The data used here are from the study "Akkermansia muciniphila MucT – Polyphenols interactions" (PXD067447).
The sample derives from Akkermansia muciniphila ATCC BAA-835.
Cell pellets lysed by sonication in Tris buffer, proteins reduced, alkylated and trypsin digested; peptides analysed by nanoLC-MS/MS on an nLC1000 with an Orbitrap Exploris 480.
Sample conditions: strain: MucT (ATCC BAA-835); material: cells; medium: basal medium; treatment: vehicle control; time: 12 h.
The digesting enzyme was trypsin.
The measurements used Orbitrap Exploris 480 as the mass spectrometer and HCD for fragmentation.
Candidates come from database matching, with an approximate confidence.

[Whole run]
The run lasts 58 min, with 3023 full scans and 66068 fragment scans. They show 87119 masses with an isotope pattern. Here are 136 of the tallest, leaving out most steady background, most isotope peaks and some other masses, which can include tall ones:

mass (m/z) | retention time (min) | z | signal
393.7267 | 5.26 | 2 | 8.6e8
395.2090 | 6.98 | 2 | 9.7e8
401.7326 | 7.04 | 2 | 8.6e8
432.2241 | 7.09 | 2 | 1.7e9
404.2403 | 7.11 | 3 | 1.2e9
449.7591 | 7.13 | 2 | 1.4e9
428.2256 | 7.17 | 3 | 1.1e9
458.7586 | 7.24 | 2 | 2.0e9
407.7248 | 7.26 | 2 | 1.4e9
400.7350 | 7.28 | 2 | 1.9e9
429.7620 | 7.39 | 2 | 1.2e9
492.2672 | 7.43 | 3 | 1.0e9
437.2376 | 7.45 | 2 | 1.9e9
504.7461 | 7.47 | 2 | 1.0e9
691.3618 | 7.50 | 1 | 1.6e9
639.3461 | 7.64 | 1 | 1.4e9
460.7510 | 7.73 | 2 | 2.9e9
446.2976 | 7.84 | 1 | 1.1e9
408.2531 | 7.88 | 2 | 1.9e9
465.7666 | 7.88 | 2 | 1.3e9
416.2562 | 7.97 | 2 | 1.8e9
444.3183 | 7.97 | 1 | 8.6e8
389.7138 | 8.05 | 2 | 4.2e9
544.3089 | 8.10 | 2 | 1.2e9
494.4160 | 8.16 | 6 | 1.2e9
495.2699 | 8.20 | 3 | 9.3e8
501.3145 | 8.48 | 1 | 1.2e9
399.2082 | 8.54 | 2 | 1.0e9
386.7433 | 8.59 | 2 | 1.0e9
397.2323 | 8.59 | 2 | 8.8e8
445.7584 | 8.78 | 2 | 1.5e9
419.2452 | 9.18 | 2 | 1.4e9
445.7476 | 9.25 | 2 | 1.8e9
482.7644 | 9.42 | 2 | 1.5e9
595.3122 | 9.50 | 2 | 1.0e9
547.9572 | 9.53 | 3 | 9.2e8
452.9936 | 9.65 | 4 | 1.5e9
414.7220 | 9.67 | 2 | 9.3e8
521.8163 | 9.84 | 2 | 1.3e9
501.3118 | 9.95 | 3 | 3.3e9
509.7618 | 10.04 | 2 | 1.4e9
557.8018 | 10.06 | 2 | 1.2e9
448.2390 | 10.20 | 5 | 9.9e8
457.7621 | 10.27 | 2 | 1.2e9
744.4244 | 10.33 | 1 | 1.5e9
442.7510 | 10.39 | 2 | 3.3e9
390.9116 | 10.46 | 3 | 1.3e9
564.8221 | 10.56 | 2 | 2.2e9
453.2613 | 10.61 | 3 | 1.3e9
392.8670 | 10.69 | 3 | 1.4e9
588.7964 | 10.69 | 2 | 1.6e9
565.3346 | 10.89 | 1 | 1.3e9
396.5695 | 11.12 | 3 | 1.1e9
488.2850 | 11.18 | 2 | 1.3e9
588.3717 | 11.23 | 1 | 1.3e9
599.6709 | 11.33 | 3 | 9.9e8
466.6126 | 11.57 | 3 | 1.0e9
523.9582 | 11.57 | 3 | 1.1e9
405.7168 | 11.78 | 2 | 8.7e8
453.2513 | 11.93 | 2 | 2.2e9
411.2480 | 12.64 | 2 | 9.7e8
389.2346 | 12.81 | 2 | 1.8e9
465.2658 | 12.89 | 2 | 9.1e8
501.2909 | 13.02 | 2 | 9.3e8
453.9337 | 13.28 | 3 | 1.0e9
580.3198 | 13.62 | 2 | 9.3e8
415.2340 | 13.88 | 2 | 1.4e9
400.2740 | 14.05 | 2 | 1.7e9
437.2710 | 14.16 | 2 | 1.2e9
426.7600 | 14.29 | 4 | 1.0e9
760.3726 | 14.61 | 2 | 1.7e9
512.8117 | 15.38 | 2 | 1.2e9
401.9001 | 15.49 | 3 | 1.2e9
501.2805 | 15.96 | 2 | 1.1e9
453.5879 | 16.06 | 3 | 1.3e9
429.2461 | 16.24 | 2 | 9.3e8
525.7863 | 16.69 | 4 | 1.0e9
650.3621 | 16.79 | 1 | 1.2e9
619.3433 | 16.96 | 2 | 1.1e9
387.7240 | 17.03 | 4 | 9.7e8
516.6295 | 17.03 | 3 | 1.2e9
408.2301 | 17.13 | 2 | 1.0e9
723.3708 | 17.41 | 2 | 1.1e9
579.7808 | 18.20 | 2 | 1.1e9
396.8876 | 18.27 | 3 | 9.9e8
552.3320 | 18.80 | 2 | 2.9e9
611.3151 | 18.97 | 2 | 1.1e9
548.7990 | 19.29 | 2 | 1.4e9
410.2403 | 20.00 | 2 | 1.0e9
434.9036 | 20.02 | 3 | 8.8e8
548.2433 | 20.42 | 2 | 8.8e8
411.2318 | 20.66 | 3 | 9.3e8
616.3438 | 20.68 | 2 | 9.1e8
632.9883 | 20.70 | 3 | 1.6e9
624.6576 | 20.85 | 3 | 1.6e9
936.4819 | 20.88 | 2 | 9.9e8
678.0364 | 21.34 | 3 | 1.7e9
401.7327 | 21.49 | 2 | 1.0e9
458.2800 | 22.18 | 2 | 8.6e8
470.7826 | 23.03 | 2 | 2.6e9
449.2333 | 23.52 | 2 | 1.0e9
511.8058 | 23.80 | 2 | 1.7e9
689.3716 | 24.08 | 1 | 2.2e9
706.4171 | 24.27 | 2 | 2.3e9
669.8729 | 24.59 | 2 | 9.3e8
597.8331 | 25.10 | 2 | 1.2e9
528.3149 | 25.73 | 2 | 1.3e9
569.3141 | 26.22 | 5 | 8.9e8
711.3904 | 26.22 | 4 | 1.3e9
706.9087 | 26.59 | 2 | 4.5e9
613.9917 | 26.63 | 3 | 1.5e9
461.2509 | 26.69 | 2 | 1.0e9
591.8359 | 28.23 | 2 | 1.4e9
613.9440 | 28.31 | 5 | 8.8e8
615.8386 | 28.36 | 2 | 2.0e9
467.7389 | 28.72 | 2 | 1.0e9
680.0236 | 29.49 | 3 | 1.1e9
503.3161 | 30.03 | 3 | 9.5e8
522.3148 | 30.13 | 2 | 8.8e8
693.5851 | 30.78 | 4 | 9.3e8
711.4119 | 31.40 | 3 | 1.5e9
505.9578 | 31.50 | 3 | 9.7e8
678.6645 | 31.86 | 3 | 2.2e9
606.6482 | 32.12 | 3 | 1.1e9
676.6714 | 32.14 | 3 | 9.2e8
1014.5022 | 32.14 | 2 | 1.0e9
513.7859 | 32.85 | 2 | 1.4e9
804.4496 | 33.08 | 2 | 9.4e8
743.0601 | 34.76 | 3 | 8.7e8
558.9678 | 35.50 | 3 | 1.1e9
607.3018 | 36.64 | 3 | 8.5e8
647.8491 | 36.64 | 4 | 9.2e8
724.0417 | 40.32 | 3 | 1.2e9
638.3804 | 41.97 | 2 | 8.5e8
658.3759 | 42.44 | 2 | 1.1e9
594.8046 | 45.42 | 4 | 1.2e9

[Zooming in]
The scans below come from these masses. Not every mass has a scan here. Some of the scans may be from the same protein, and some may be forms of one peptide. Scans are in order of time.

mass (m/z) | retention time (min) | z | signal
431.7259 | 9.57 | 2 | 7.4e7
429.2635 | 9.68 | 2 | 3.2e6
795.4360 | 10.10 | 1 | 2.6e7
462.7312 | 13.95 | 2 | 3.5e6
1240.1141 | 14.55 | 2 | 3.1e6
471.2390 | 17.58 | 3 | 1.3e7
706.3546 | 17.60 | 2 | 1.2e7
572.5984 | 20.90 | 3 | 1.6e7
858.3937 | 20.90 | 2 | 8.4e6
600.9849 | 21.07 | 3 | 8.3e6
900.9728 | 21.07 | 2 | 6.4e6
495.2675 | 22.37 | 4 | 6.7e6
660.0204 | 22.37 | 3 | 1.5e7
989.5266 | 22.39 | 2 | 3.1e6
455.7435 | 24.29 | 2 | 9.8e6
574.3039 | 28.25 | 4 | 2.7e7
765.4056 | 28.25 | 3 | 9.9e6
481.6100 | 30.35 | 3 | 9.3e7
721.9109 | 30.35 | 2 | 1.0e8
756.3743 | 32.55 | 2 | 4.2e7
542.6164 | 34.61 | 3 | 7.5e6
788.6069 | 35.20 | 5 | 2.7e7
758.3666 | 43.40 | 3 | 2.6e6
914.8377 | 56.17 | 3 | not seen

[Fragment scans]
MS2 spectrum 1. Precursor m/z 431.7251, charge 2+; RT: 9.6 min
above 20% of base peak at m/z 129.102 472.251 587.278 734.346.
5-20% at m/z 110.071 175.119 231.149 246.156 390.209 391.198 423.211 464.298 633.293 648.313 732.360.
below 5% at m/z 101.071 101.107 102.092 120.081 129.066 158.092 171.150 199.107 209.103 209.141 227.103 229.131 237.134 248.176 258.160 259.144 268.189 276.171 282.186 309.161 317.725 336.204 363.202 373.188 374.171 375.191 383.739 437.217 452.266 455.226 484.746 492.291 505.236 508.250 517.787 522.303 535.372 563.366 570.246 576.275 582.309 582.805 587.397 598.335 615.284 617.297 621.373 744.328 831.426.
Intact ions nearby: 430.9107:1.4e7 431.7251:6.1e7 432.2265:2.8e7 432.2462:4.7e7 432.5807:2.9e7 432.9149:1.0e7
Fragment matches: 472.251 y4; 734.346 y6; 587.278 y5; 246.156 y2; 423.211 precursor-NH3(2+); 391.198 b3; 175.119 y1; 374.171 b3-NH3; 101.107 a1; 455.226 y4-NH3; 373.188 b3-H2O; 199.107 int PE-CO; 276.171 b2; 259.144 b2-NH3; 158.092 y1-NH3; 120.081 Imm-F; 258.160 b2-H2O; 227.103 int PE; 570.246 y5-NH3; 229.131 y2-NH3; 617.297 b5; 248.176 a2; 363.202 a3
Putative peptide: KFDPEAR, 99%
Source protein: Nitroreductase (Amuc_2137, B2UPR8)
Apparently also in the isolation window: VKVHVVGADGTGR (3+, m/z 432.25): 390.209 y4; 464.298 b4; 505.236 y5; 563.366 b5; 576.275 y6; 633.293 y7; 732.360 y8; 831.426 y9

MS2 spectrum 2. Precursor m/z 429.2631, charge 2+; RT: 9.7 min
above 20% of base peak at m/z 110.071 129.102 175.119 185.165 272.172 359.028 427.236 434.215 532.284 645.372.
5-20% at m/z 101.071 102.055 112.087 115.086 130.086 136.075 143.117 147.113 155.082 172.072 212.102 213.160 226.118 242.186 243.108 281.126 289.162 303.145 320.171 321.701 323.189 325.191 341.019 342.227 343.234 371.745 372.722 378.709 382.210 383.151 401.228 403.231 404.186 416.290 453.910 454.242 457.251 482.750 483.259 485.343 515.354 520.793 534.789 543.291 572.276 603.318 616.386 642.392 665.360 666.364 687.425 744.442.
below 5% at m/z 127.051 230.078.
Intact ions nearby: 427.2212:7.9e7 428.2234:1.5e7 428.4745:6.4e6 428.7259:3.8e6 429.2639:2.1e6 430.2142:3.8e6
Fragment matches: 645.372 y5; 175.119 y1; 185.165 a2; 532.284 y4; 289.162 y2; 213.160 b2; 323.189 y5(2+); 372.722 y6(2+); 744.442 y6; 112.087 Imm-R-NH3; 404.186 y3
Putative peptide: LVLKDNR, 99%
Source protein: Uncharacterized protein (Amuc_0743, B2UQ44)

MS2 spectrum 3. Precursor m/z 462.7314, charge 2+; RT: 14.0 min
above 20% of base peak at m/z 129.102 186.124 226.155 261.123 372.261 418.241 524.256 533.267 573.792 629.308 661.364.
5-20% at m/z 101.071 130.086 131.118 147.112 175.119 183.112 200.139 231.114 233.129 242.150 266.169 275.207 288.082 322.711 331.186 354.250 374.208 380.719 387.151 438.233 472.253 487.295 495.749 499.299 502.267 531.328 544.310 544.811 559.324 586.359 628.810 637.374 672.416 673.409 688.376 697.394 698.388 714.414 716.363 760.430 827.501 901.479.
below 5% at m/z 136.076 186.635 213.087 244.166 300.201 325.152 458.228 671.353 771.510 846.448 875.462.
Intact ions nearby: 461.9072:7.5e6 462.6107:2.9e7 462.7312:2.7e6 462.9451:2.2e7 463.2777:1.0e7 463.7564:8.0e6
Fragment matches: no assignments
Putative peptide: no peptide assigned
A peptide near this m/z would explain some peaks: IGKPYIQVDPKK (3+, m/z 462.61): 147.112 y1; 275.207 y2; 372.261 y3; 559.324 b5; 586.359 y5; 714.414 y6; 827.501 y7

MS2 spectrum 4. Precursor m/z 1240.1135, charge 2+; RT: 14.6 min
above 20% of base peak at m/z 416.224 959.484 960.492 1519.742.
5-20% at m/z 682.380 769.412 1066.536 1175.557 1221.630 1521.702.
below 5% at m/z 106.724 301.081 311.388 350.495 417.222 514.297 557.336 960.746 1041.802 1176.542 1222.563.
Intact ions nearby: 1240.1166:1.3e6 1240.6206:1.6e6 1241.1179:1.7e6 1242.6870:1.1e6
Fragment matches: no assignments
Putative peptide: unassigned

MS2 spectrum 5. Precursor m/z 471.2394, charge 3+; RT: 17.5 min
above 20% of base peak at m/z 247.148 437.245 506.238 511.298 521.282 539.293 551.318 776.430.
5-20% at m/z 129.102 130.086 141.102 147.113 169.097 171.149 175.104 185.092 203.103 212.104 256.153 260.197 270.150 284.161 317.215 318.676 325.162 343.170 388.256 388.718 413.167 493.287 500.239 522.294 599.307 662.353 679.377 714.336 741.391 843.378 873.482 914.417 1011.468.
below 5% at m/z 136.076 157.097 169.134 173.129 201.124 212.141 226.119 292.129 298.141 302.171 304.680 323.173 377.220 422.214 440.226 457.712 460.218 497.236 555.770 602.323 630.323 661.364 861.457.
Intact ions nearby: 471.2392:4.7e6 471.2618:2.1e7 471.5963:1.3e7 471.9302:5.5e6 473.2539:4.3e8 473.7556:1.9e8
Fragment matches: 506.238 y9(2+); 551.318 b6-H2O; 500.239 y4; 914.417 y8; 284.161 b3-H2O; 1011.468 y9; 843.378 y7; 413.167 int PAED; 599.307 y5; 714.336 y6; 185.092 b2-H2O; 203.103 b2; 555.770 y10(2+); 302.171 b3; 497.236 y9-H2O(2+); 298.141 int PAE; 457.712 y8(2+)
Putative peptide: TTVVPAEDVGMHR, 99%
Source protein: Uncharacterized protein (Amuc_0743, B2UQ44)
Apparently also in the isolation window: EGRPVPPQYAGLK (3+, m/z 471.26): 147.113 y1; 260.197 y2; 343.170 b3; 388.256 y4; 440.226 b4; 539.293 b5; 679.377 y6; 776.430 y7; 861.457 b8; 873.482 y8

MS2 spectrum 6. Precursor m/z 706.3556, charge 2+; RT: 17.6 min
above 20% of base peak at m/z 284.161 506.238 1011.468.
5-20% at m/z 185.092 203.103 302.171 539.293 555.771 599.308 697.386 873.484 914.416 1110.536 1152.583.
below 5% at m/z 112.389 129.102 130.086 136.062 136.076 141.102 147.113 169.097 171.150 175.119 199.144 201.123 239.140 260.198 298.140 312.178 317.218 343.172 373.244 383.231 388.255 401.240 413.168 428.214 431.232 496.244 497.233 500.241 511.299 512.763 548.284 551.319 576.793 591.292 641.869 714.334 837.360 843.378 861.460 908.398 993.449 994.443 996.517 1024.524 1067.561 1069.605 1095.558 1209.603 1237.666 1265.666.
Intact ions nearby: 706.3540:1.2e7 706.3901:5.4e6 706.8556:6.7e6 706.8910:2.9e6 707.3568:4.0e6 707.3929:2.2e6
Same neutral mass as scan 5, at another charge and at about the same time. Shared peaks include that scan's y4, y5, y6, y7, y8, y9, y9(2+) and y10(2+).
Fragment matches: 1011.468 y9; 284.161 b3-H2O; 506.238 y9(2+); 302.171 b3; 1110.536 y10; 185.092 b2-H2O; 599.308 y5; 203.103 b2; 914.416 y8; 555.771 y10(2+); 401.240 b4; 843.378 y7; 714.334 y6; 373.244 a4; 1209.603 y11; 994.443 y9-NH3; 500.241 y4; 551.319 b6-H2O; 171.150 int VV-CO; 175.119 y1; 413.168 int PAED; 169.097 int PA; 993.449 y9-H2O; 383.231 b4-H2O; 298.140 int PAE; 201.123 int TV; 141.102 int PA-CO; 312.178 y2; 497.233 y9-H2O(2+); 199.144 int VV
Putative peptide: TTVVPAEDVGMHR, 99%
Source protein: Uncharacterized protein (Amuc_0743, B2UQ44)
Apparently also in the isolation window: EGRPVPPQYAGLK (2+, m/z 706.38): 147.113 y1; 260.198 y2; 317.218 y3; 343.172 b3; 388.255 y4; 539.293 b5; 861.460 b8; 873.484 y8; 1024.524 b9; 1069.605 y10; 1095.558 b10; 1152.583 b11; 1265.666 b12

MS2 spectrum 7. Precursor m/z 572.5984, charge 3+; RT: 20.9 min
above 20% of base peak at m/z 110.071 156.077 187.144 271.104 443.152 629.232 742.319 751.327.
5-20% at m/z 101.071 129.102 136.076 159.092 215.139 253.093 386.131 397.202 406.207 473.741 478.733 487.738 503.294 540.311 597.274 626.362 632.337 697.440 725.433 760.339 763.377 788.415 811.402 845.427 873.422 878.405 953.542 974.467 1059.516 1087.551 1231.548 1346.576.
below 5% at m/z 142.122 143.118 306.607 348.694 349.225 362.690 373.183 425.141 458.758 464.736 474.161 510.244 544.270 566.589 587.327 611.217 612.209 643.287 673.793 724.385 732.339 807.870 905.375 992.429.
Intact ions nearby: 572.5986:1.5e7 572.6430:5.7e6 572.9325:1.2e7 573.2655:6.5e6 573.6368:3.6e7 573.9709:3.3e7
Fragment matches: 187.144 a2; 751.327 y12(2+); 156.077 y1; 629.232 y5; 742.319 y6; 443.152 y4; 110.071 Imm-H; 271.104 y2; 406.207 b7(2+); 215.139 b2; 487.738 b8(2+); 159.092 Imm-W; 478.733 b8-H2O(2+); 136.076 Imm-Y; 974.467 b8; 397.202 b7-H2O(2+); 253.093 y2-H2O; 1087.551 b9; 811.402 b7; 386.131 y3; 362.690 b6(2+); 807.870 y13(2+); 474.161 int WGDD; 373.183 int SER; 611.217 y5-H2O; 905.375 y7; 510.244 int SERH; 643.287 y10(2+); 566.589 precursor-H2O(3+); 425.141 y4-H2O
Putative peptide: TISERHSYLWGDDH, 99%
Source protein: Uncharacterized protein (Amuc_0743, B2UQ44)
Apparently also in the isolation window: IIRENVLDMEEARK (3+, m/z 572.64): 503.294 y4; 626.362 b5; 632.337 y5; 725.433 b6; 763.377 y6; 878.405 y7; 953.542 b8

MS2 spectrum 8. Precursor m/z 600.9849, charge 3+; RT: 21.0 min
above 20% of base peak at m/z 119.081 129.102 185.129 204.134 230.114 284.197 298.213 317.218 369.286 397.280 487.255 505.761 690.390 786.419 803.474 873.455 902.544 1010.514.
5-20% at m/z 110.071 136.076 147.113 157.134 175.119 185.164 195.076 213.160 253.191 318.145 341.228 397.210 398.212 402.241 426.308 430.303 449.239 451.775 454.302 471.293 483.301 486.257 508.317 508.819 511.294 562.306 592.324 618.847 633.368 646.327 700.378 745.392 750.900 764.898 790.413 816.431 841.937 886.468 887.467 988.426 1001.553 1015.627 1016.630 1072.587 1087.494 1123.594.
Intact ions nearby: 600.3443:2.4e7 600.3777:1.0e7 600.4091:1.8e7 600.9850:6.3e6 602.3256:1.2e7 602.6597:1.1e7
Fragment matches: 873.455 y8; 786.419 y14(2+); 1010.514 y9; 505.761 y9(2+); 230.114 b2; 175.119 y1; 646.327 y5; 110.071 Imm-H; 750.900 y13(2+); 841.937 y15-NH3(2+); 1123.594 y10; 700.378 y12(2+); 745.392 y6; 562.306 y10(2+); 816.431 y7; 136.076 Imm-Y; 618.847 y11(2+); 449.239 int ATYL
Putative peptide: TQATYLLHGAVSQQQR, 99%
Source protein: Uncharacterized protein (Amuc_0743, B2UQ44)
Apparently also in the isolation window: ALIVIGGSSVKR (2+, m/z 600.38): 185.129 b2; 298.213 b3; 397.280 b4; 633.368 y6; 690.390 y7; 803.474 y8; 902.544 y9; 1015.627 y10

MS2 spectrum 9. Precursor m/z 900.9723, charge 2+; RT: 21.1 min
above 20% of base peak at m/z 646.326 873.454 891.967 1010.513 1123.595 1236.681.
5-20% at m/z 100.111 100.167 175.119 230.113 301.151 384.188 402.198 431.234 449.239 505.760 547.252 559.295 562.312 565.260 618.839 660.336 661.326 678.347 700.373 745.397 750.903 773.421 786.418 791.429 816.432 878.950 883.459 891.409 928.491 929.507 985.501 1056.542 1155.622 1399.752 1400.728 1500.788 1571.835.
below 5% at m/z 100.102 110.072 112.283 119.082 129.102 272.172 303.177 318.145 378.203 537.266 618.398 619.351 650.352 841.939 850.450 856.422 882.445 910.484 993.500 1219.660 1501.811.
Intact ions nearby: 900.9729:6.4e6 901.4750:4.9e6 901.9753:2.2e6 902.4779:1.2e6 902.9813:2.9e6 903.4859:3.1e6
The same neutral mass as scan 8, in a different charge state and at about the same time. Shared peaks include that scan's y8, y9, y9(2+), y10, y11(2+), y12(2+), y13(2+) and y14(2+).
Fragment matches: 1010.513 y9; 873.454 y8; 1123.595 y10; 1236.681 y11; 891.967 precursor-H2O(2+); 646.326 y5; 786.418 y14(2+); 928.491 b8; 230.113 b2; 750.903 y13(2+); 660.336 b6-H2O; 678.347 b6; 816.432 y7; 547.252 b5-H2O; 301.151 b3; 745.397 y6; 505.760 y9(2+); 700.373 y12(2+); 1399.752 y12; 773.421 b7-H2O; 384.188 b4-H2O; 402.198 b4; 175.119 y1; 1155.622 b11; 1056.542 b10; 791.429 b7; 985.501 b9; 565.260 b5; 1571.835 y14; 618.839 y11(2+); 1500.788 y13; 661.326 b6-NH3; 431.234 y3; 449.239 int ATYL; 559.295 y4; 110.072 Imm-H; 856.422 y8-NH3; 910.484 b8-H2O; 650.352 a6; 1219.660 y11-NH3; 850.450 y15(2+); 537.266 a5; 993.500 y9-NH3; 378.203 int TYL; 303.177 y2; 841.939 y15-NH3(2+)
Putative peptide: TQATYLLHGAVSQQQR, 99%
Source protein: Uncharacterized protein (Amuc_0743, B2UQ44)

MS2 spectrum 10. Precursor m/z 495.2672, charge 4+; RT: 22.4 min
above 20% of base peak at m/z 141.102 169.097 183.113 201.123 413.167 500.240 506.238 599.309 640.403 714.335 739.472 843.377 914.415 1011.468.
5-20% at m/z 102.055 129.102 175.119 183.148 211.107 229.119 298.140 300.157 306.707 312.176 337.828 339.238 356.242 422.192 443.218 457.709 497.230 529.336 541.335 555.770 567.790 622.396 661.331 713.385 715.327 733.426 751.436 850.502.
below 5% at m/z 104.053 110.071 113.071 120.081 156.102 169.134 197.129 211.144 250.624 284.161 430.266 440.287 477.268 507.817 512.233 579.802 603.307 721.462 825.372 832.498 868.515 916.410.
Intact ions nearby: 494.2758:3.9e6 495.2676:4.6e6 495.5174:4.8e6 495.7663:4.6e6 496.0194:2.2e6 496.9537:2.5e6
Relative to scan 6, this peptide measures about 566.34 Da heavier. Recurring here: that scan's y4, y5, y6, y7, y8, y9, y9(2+) and y10(2+). Shifted by that mass: that scan's b3 to 868.515 (b8 here).
Fragment matches: 506.238 y9(2+); 201.123 a2; 500.240 y4; 640.403 int PLKTTV; 843.377 y7; 914.415 y8; 1011.468 y9; 413.167 int PAED; 714.335 y6; 599.309 y5; 169.097 int PA; 141.102 int PA-CO; 337.828 y9(3+); 175.119 y1; 457.709 y8(2+); 229.119 b2; 298.140 int PAE; 183.148 int PL-CO; 339.238 int PLK; 102.055 a1; 300.157 y5(2+); 312.176 y2; 850.502 b8-H2O; 211.107 b2-H2O; 443.218 y3; 751.436 b7-H2O; 422.192 y7(2+); 497.230 y9-H2O(2+); 555.770 y10(2+); 541.335 int PLKTT; 512.233 int PAEDV; 211.144 int PL; 868.515 b8; 110.071 Imm-H; 430.266 int KTTV; 825.372 y7-H2O; 104.053 Imm-M; 197.129 int VP; 250.624 y4(2+); 440.287 int PLKT; 169.134 int VP-CO
Putative peptide: EVPLKTTVVPAEDVGMHR, 99%
Source protein: Uncharacterized protein (Amuc_0743, B2UQ44)

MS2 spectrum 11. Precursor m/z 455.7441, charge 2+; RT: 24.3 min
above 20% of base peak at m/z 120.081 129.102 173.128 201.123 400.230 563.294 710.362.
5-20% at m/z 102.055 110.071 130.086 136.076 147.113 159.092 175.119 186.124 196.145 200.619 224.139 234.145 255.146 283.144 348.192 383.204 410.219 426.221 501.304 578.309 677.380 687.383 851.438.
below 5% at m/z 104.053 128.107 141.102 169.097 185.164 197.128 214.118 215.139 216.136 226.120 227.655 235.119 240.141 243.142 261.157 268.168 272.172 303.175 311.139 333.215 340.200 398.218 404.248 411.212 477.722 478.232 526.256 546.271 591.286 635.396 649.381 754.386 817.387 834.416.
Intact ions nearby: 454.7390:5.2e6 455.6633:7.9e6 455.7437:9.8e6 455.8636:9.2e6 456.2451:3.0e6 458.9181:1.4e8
Fragment matches: 710.362 y6; 173.128 a2; 400.230 y4; 563.294 y5; 120.081 Imm-F; 201.123 b2; 283.144 int FY-CO; 136.076 Imm-Y; 200.619 y4(2+); 383.204 y4-NH3; 348.192 b3; 175.119 y1; 303.175 y3; 169.097 int PA; 311.139 int FY; 141.102 int PA-CO; 226.120 int PAG; 546.271 y5-NH3
Putative peptide: SIFYPAGR, 98%
Source protein: Uncharacterized protein (Amuc_0743, B2UQ44)

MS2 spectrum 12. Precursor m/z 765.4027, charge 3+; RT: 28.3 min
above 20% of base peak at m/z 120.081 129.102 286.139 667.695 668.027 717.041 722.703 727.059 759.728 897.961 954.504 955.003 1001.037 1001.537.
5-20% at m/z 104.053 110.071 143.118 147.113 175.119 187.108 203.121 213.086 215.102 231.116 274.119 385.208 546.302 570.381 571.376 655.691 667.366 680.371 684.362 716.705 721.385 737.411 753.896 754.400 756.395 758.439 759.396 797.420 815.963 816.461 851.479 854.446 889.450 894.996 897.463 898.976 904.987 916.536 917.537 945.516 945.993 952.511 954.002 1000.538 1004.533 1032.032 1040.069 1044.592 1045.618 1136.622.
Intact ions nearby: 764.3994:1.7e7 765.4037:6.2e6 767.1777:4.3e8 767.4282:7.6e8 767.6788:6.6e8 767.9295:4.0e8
Fragment matches: 120.081 Imm-F; 759.728 precursor-NH3(3+); 129.102 y1-H2O; 727.059 y18(3+); 759.396 precursor-H2O(3+); 215.102 b2; 655.691 y16(3+); 546.302 y9(2+); 187.108 a2; 1032.032 y17-NH3(2+); 904.987 y15(2+); 667.366 y11(2+); 147.113 y1
Putative peptide: DVDRYLAQIEFTRRPSAEK, 90%
Source protein: Nitroreductase (Amuc_2137, B2UPR8)

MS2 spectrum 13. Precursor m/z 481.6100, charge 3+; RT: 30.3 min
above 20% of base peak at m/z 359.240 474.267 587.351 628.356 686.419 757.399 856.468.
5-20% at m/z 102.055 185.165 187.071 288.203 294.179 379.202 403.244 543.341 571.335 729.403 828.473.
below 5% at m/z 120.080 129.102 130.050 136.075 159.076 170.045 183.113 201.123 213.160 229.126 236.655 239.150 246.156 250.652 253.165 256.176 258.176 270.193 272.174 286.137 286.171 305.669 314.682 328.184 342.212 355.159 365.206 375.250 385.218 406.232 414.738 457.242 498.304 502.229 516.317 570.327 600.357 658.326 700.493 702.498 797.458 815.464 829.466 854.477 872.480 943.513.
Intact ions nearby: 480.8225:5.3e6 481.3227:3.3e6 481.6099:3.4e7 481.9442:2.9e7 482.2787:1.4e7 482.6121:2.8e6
Fragment matches: 757.399 b7; 359.240 y3; 474.267 y4; 587.351 y5; 628.356 b6; 856.468 b8; 686.419 y6; 729.403 a7; 571.335 b5; 403.244 b3; 102.055 Imm-E; 828.473 a8; 187.071 int GE; 379.202 b7(2+); 185.165 int VI-CO; 543.341 a5; 294.179 y5(2+); 239.150 b2-NH3; 872.480 y8; 256.176 b2; 246.156 y2; 314.682 b6(2+); 600.357 a6; 120.080 b2-NH3(2+); 385.218 int DIR; 342.212 y3-NH3; 270.193 int IR; 250.652 b4(2+); 213.160 int VI; 854.477 y8-H2O; 815.464 y7; 457.242 y4-NH3; 498.304 int IDIR; 328.184 int VID; 570.327 y5-NH3; 375.250 a3; 286.137 int GEV; 943.513 y9; 286.171 b5(2+); 159.076 int GE-CO; 797.458 y7-H2O; 355.159 int PAGE
Putative peptide: VRFPAGEVIDIRA, 99%
Source protein: Nitroreductase (Amuc_2137, B2UPR8)

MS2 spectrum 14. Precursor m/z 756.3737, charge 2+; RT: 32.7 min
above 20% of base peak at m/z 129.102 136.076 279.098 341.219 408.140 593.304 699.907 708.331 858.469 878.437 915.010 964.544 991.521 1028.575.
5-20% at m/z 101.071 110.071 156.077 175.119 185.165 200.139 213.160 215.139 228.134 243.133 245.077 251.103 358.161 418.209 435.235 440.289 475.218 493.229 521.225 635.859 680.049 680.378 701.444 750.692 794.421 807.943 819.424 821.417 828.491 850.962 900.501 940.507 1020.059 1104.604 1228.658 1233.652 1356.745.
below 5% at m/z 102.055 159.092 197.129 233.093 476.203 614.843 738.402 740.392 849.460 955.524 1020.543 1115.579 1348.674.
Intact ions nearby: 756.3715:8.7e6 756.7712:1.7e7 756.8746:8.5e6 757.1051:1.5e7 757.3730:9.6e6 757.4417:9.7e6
Fragment matches: 878.437 y8; 991.521 y9; 408.140 b3; 279.098 b2; 593.304 y5; 136.076 Imm-Y; 708.331 y6; 521.225 b4; 821.417 y7; 1104.604 y10; 435.235 y3; 358.161 int DEI; 251.103 a2; 493.229 a4; 245.077 int DE; 175.119 y1; 1233.652 y11; 215.139 int EI-CO; 418.209 y3-NH3; 243.133 int EI; 102.055 Imm-E; 1348.674 y12
Putative peptide: YDEILGLDGTPYR, 99%
Source protein: Nitroreductase (Amuc_2137, B2UPR8)

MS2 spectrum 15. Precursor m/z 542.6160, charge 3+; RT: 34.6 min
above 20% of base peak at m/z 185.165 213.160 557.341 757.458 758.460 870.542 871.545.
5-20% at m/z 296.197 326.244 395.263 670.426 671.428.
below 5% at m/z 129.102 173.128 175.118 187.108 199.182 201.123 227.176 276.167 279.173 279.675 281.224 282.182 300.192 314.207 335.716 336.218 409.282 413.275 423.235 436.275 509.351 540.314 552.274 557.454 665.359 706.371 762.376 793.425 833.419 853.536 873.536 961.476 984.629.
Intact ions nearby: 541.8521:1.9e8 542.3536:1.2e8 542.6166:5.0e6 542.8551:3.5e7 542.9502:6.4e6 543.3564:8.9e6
Fragment matches: 175.118 y1; 552.274 y4; 762.376 b6; 665.359 y5; 187.108 a2; 833.419 b7; 961.476 b8; 706.371 y11(2+); 423.235 y3; 276.167 y2; 793.425 y6
Putative peptide: DVDRYLAQIEFTR, 90%
Source protein: Nitroreductase (Amuc_2137, B2UPR8)
Apparently also in the isolation window: VILSLPLATR (2+, m/z 541.85): 213.160 b2; 326.244 b3; 413.275 b4; 557.341 y5; 670.426 y6; 757.458 y7; 870.542 y8

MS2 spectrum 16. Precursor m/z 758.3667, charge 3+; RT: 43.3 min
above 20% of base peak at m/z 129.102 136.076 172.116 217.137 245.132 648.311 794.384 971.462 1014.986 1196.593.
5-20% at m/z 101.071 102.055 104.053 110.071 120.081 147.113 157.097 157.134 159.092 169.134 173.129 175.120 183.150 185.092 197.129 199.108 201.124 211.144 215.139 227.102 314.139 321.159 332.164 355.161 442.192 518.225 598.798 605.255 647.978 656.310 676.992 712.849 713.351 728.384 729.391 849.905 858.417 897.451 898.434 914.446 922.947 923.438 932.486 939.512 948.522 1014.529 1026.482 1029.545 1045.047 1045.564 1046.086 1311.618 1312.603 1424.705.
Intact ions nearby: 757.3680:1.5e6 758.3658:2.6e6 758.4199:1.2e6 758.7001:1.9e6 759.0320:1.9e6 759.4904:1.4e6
Fragment matches: 217.137 a2; 129.102 y1-H2O; 1014.986 y16(2+); 971.462 y15(2+); 245.132 b2; 648.311 y15(3+) iso1; 794.384 y12(2+); 1196.593 y9; 136.076 Imm-Y; 104.053 Imm-M; 1311.618 y10; 897.451 y6; 858.417 y13(2+); 647.978 y15(3+); 227.102 int PE; 355.161 int PEQ; 332.164 b3; 598.798 y9(2+); 849.905 y13-NH3(2+); 321.159 y2; 922.947 y14(2+); 676.992 y16(3+); 713.351 y11(2+) iso1; 1026.482 y7; 442.192 int SPEQ; 712.849 y11(2+); 656.310 y10(2+); 157.097 int SP-CO; 201.124 int IS; 199.108 int PE-CO; 173.129 int IS-CO; 185.092 int SP; 102.055 Imm-E; 147.113 y1; 1424.705 y11; 518.225 int PEQY; 159.092 Imm-W; 101.071 Imm-Q
Putative peptide: MISPEQYIDGLEWRYAC(pam)K, 75%; alternatively other, 25%
Source protein: Nitroreductase (Amuc_2137, B2UPR8), if the peptide is right

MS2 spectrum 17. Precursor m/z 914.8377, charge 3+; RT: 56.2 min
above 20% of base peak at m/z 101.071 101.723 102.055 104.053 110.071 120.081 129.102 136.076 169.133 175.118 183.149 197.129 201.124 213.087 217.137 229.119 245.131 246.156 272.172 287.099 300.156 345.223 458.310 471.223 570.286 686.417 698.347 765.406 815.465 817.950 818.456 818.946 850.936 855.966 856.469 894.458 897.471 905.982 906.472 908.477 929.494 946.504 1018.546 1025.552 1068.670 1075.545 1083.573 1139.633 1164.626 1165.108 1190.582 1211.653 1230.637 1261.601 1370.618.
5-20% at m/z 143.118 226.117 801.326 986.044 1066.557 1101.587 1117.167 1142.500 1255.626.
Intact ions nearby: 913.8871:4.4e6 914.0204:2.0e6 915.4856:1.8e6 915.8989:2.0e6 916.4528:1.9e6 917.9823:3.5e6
Fragment matches: no assignments
Putative peptide: no confident match

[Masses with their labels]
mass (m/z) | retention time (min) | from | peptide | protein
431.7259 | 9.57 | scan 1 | KFDPEAR | Nitroreductase (B2UPR8)
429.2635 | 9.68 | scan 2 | LVLKDNR | Uncharacterized protein (B2UQ44)
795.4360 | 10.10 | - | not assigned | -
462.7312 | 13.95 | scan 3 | not assigned | -
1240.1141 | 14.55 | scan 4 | not assigned | -
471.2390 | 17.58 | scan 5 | TTVVPAEDVGMHR | Uncharacterized protein (B2UQ44)
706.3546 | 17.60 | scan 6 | TTVVPAEDVGMHR | Uncharacterized protein (B2UQ44)
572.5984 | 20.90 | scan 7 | TISERHSYLWGDDH | Uncharacterized protein (B2UQ44)
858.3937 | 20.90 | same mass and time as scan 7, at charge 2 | TISERHSYLWGDDH | Uncharacterized protein (B2UQ44)
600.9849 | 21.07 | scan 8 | TQATYLLHGAVSQQQR | Uncharacterized protein (B2UQ44)
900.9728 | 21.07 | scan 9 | TQATYLLHGAVSQQQR | Uncharacterized protein (B2UQ44)
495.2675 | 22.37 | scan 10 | EVPLKTTVVPAEDVGMHR | Uncharacterized protein (B2UQ44)
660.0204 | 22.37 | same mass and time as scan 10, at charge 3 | EVPLKTTVVPAEDVGMHR | Uncharacterized protein (B2UQ44)
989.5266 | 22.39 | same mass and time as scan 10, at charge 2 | EVPLKTTVVPAEDVGMHR | Uncharacterized protein (B2UQ44)
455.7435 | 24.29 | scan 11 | SIFYPAGR | Uncharacterized protein (B2UQ44)
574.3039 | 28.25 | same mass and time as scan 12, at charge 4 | DVDRYLAQIEFTRRPSAEK | Nitroreductase (B2UPR8)
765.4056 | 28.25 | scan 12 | DVDRYLAQIEFTRRPSAEK | Nitroreductase (B2UPR8)
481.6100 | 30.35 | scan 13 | VRFPAGEVIDIRA | Nitroreductase (B2UPR8)
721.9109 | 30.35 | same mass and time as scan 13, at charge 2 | VRFPAGEVIDIRA | Nitroreductase (B2UPR8)
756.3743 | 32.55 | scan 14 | YDEILGLDGTPYR | Nitroreductase (B2UPR8)
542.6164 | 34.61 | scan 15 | DVDRYLAQIEFTR | Nitroreductase (B2UPR8)
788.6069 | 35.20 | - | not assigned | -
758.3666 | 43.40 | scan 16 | MISPEQYIDGLEWRYAC(pam)K (uncertain) | Nitroreductase (B2UPR8), if the peptide is right
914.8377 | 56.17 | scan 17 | not assigned | -

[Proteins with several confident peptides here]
- Scans 1, 12, 13, 14 and 15: 5 peptides of Nitroreductase (Amuc_2137, B2UPR8). These scans cover residues 20-26, 94-112, 169-181 and 203-215 of its 215 residues. Scan 16 may belong here too.
- Scans 2, 5, 6, 7, 8, 9, 10 and 11: 6 peptides of Uncharacterized protein (Amuc_0743, B2UQ44). These scans cover residues 48-81, 121-128, 155-161 and 164-177 of its 177 residues.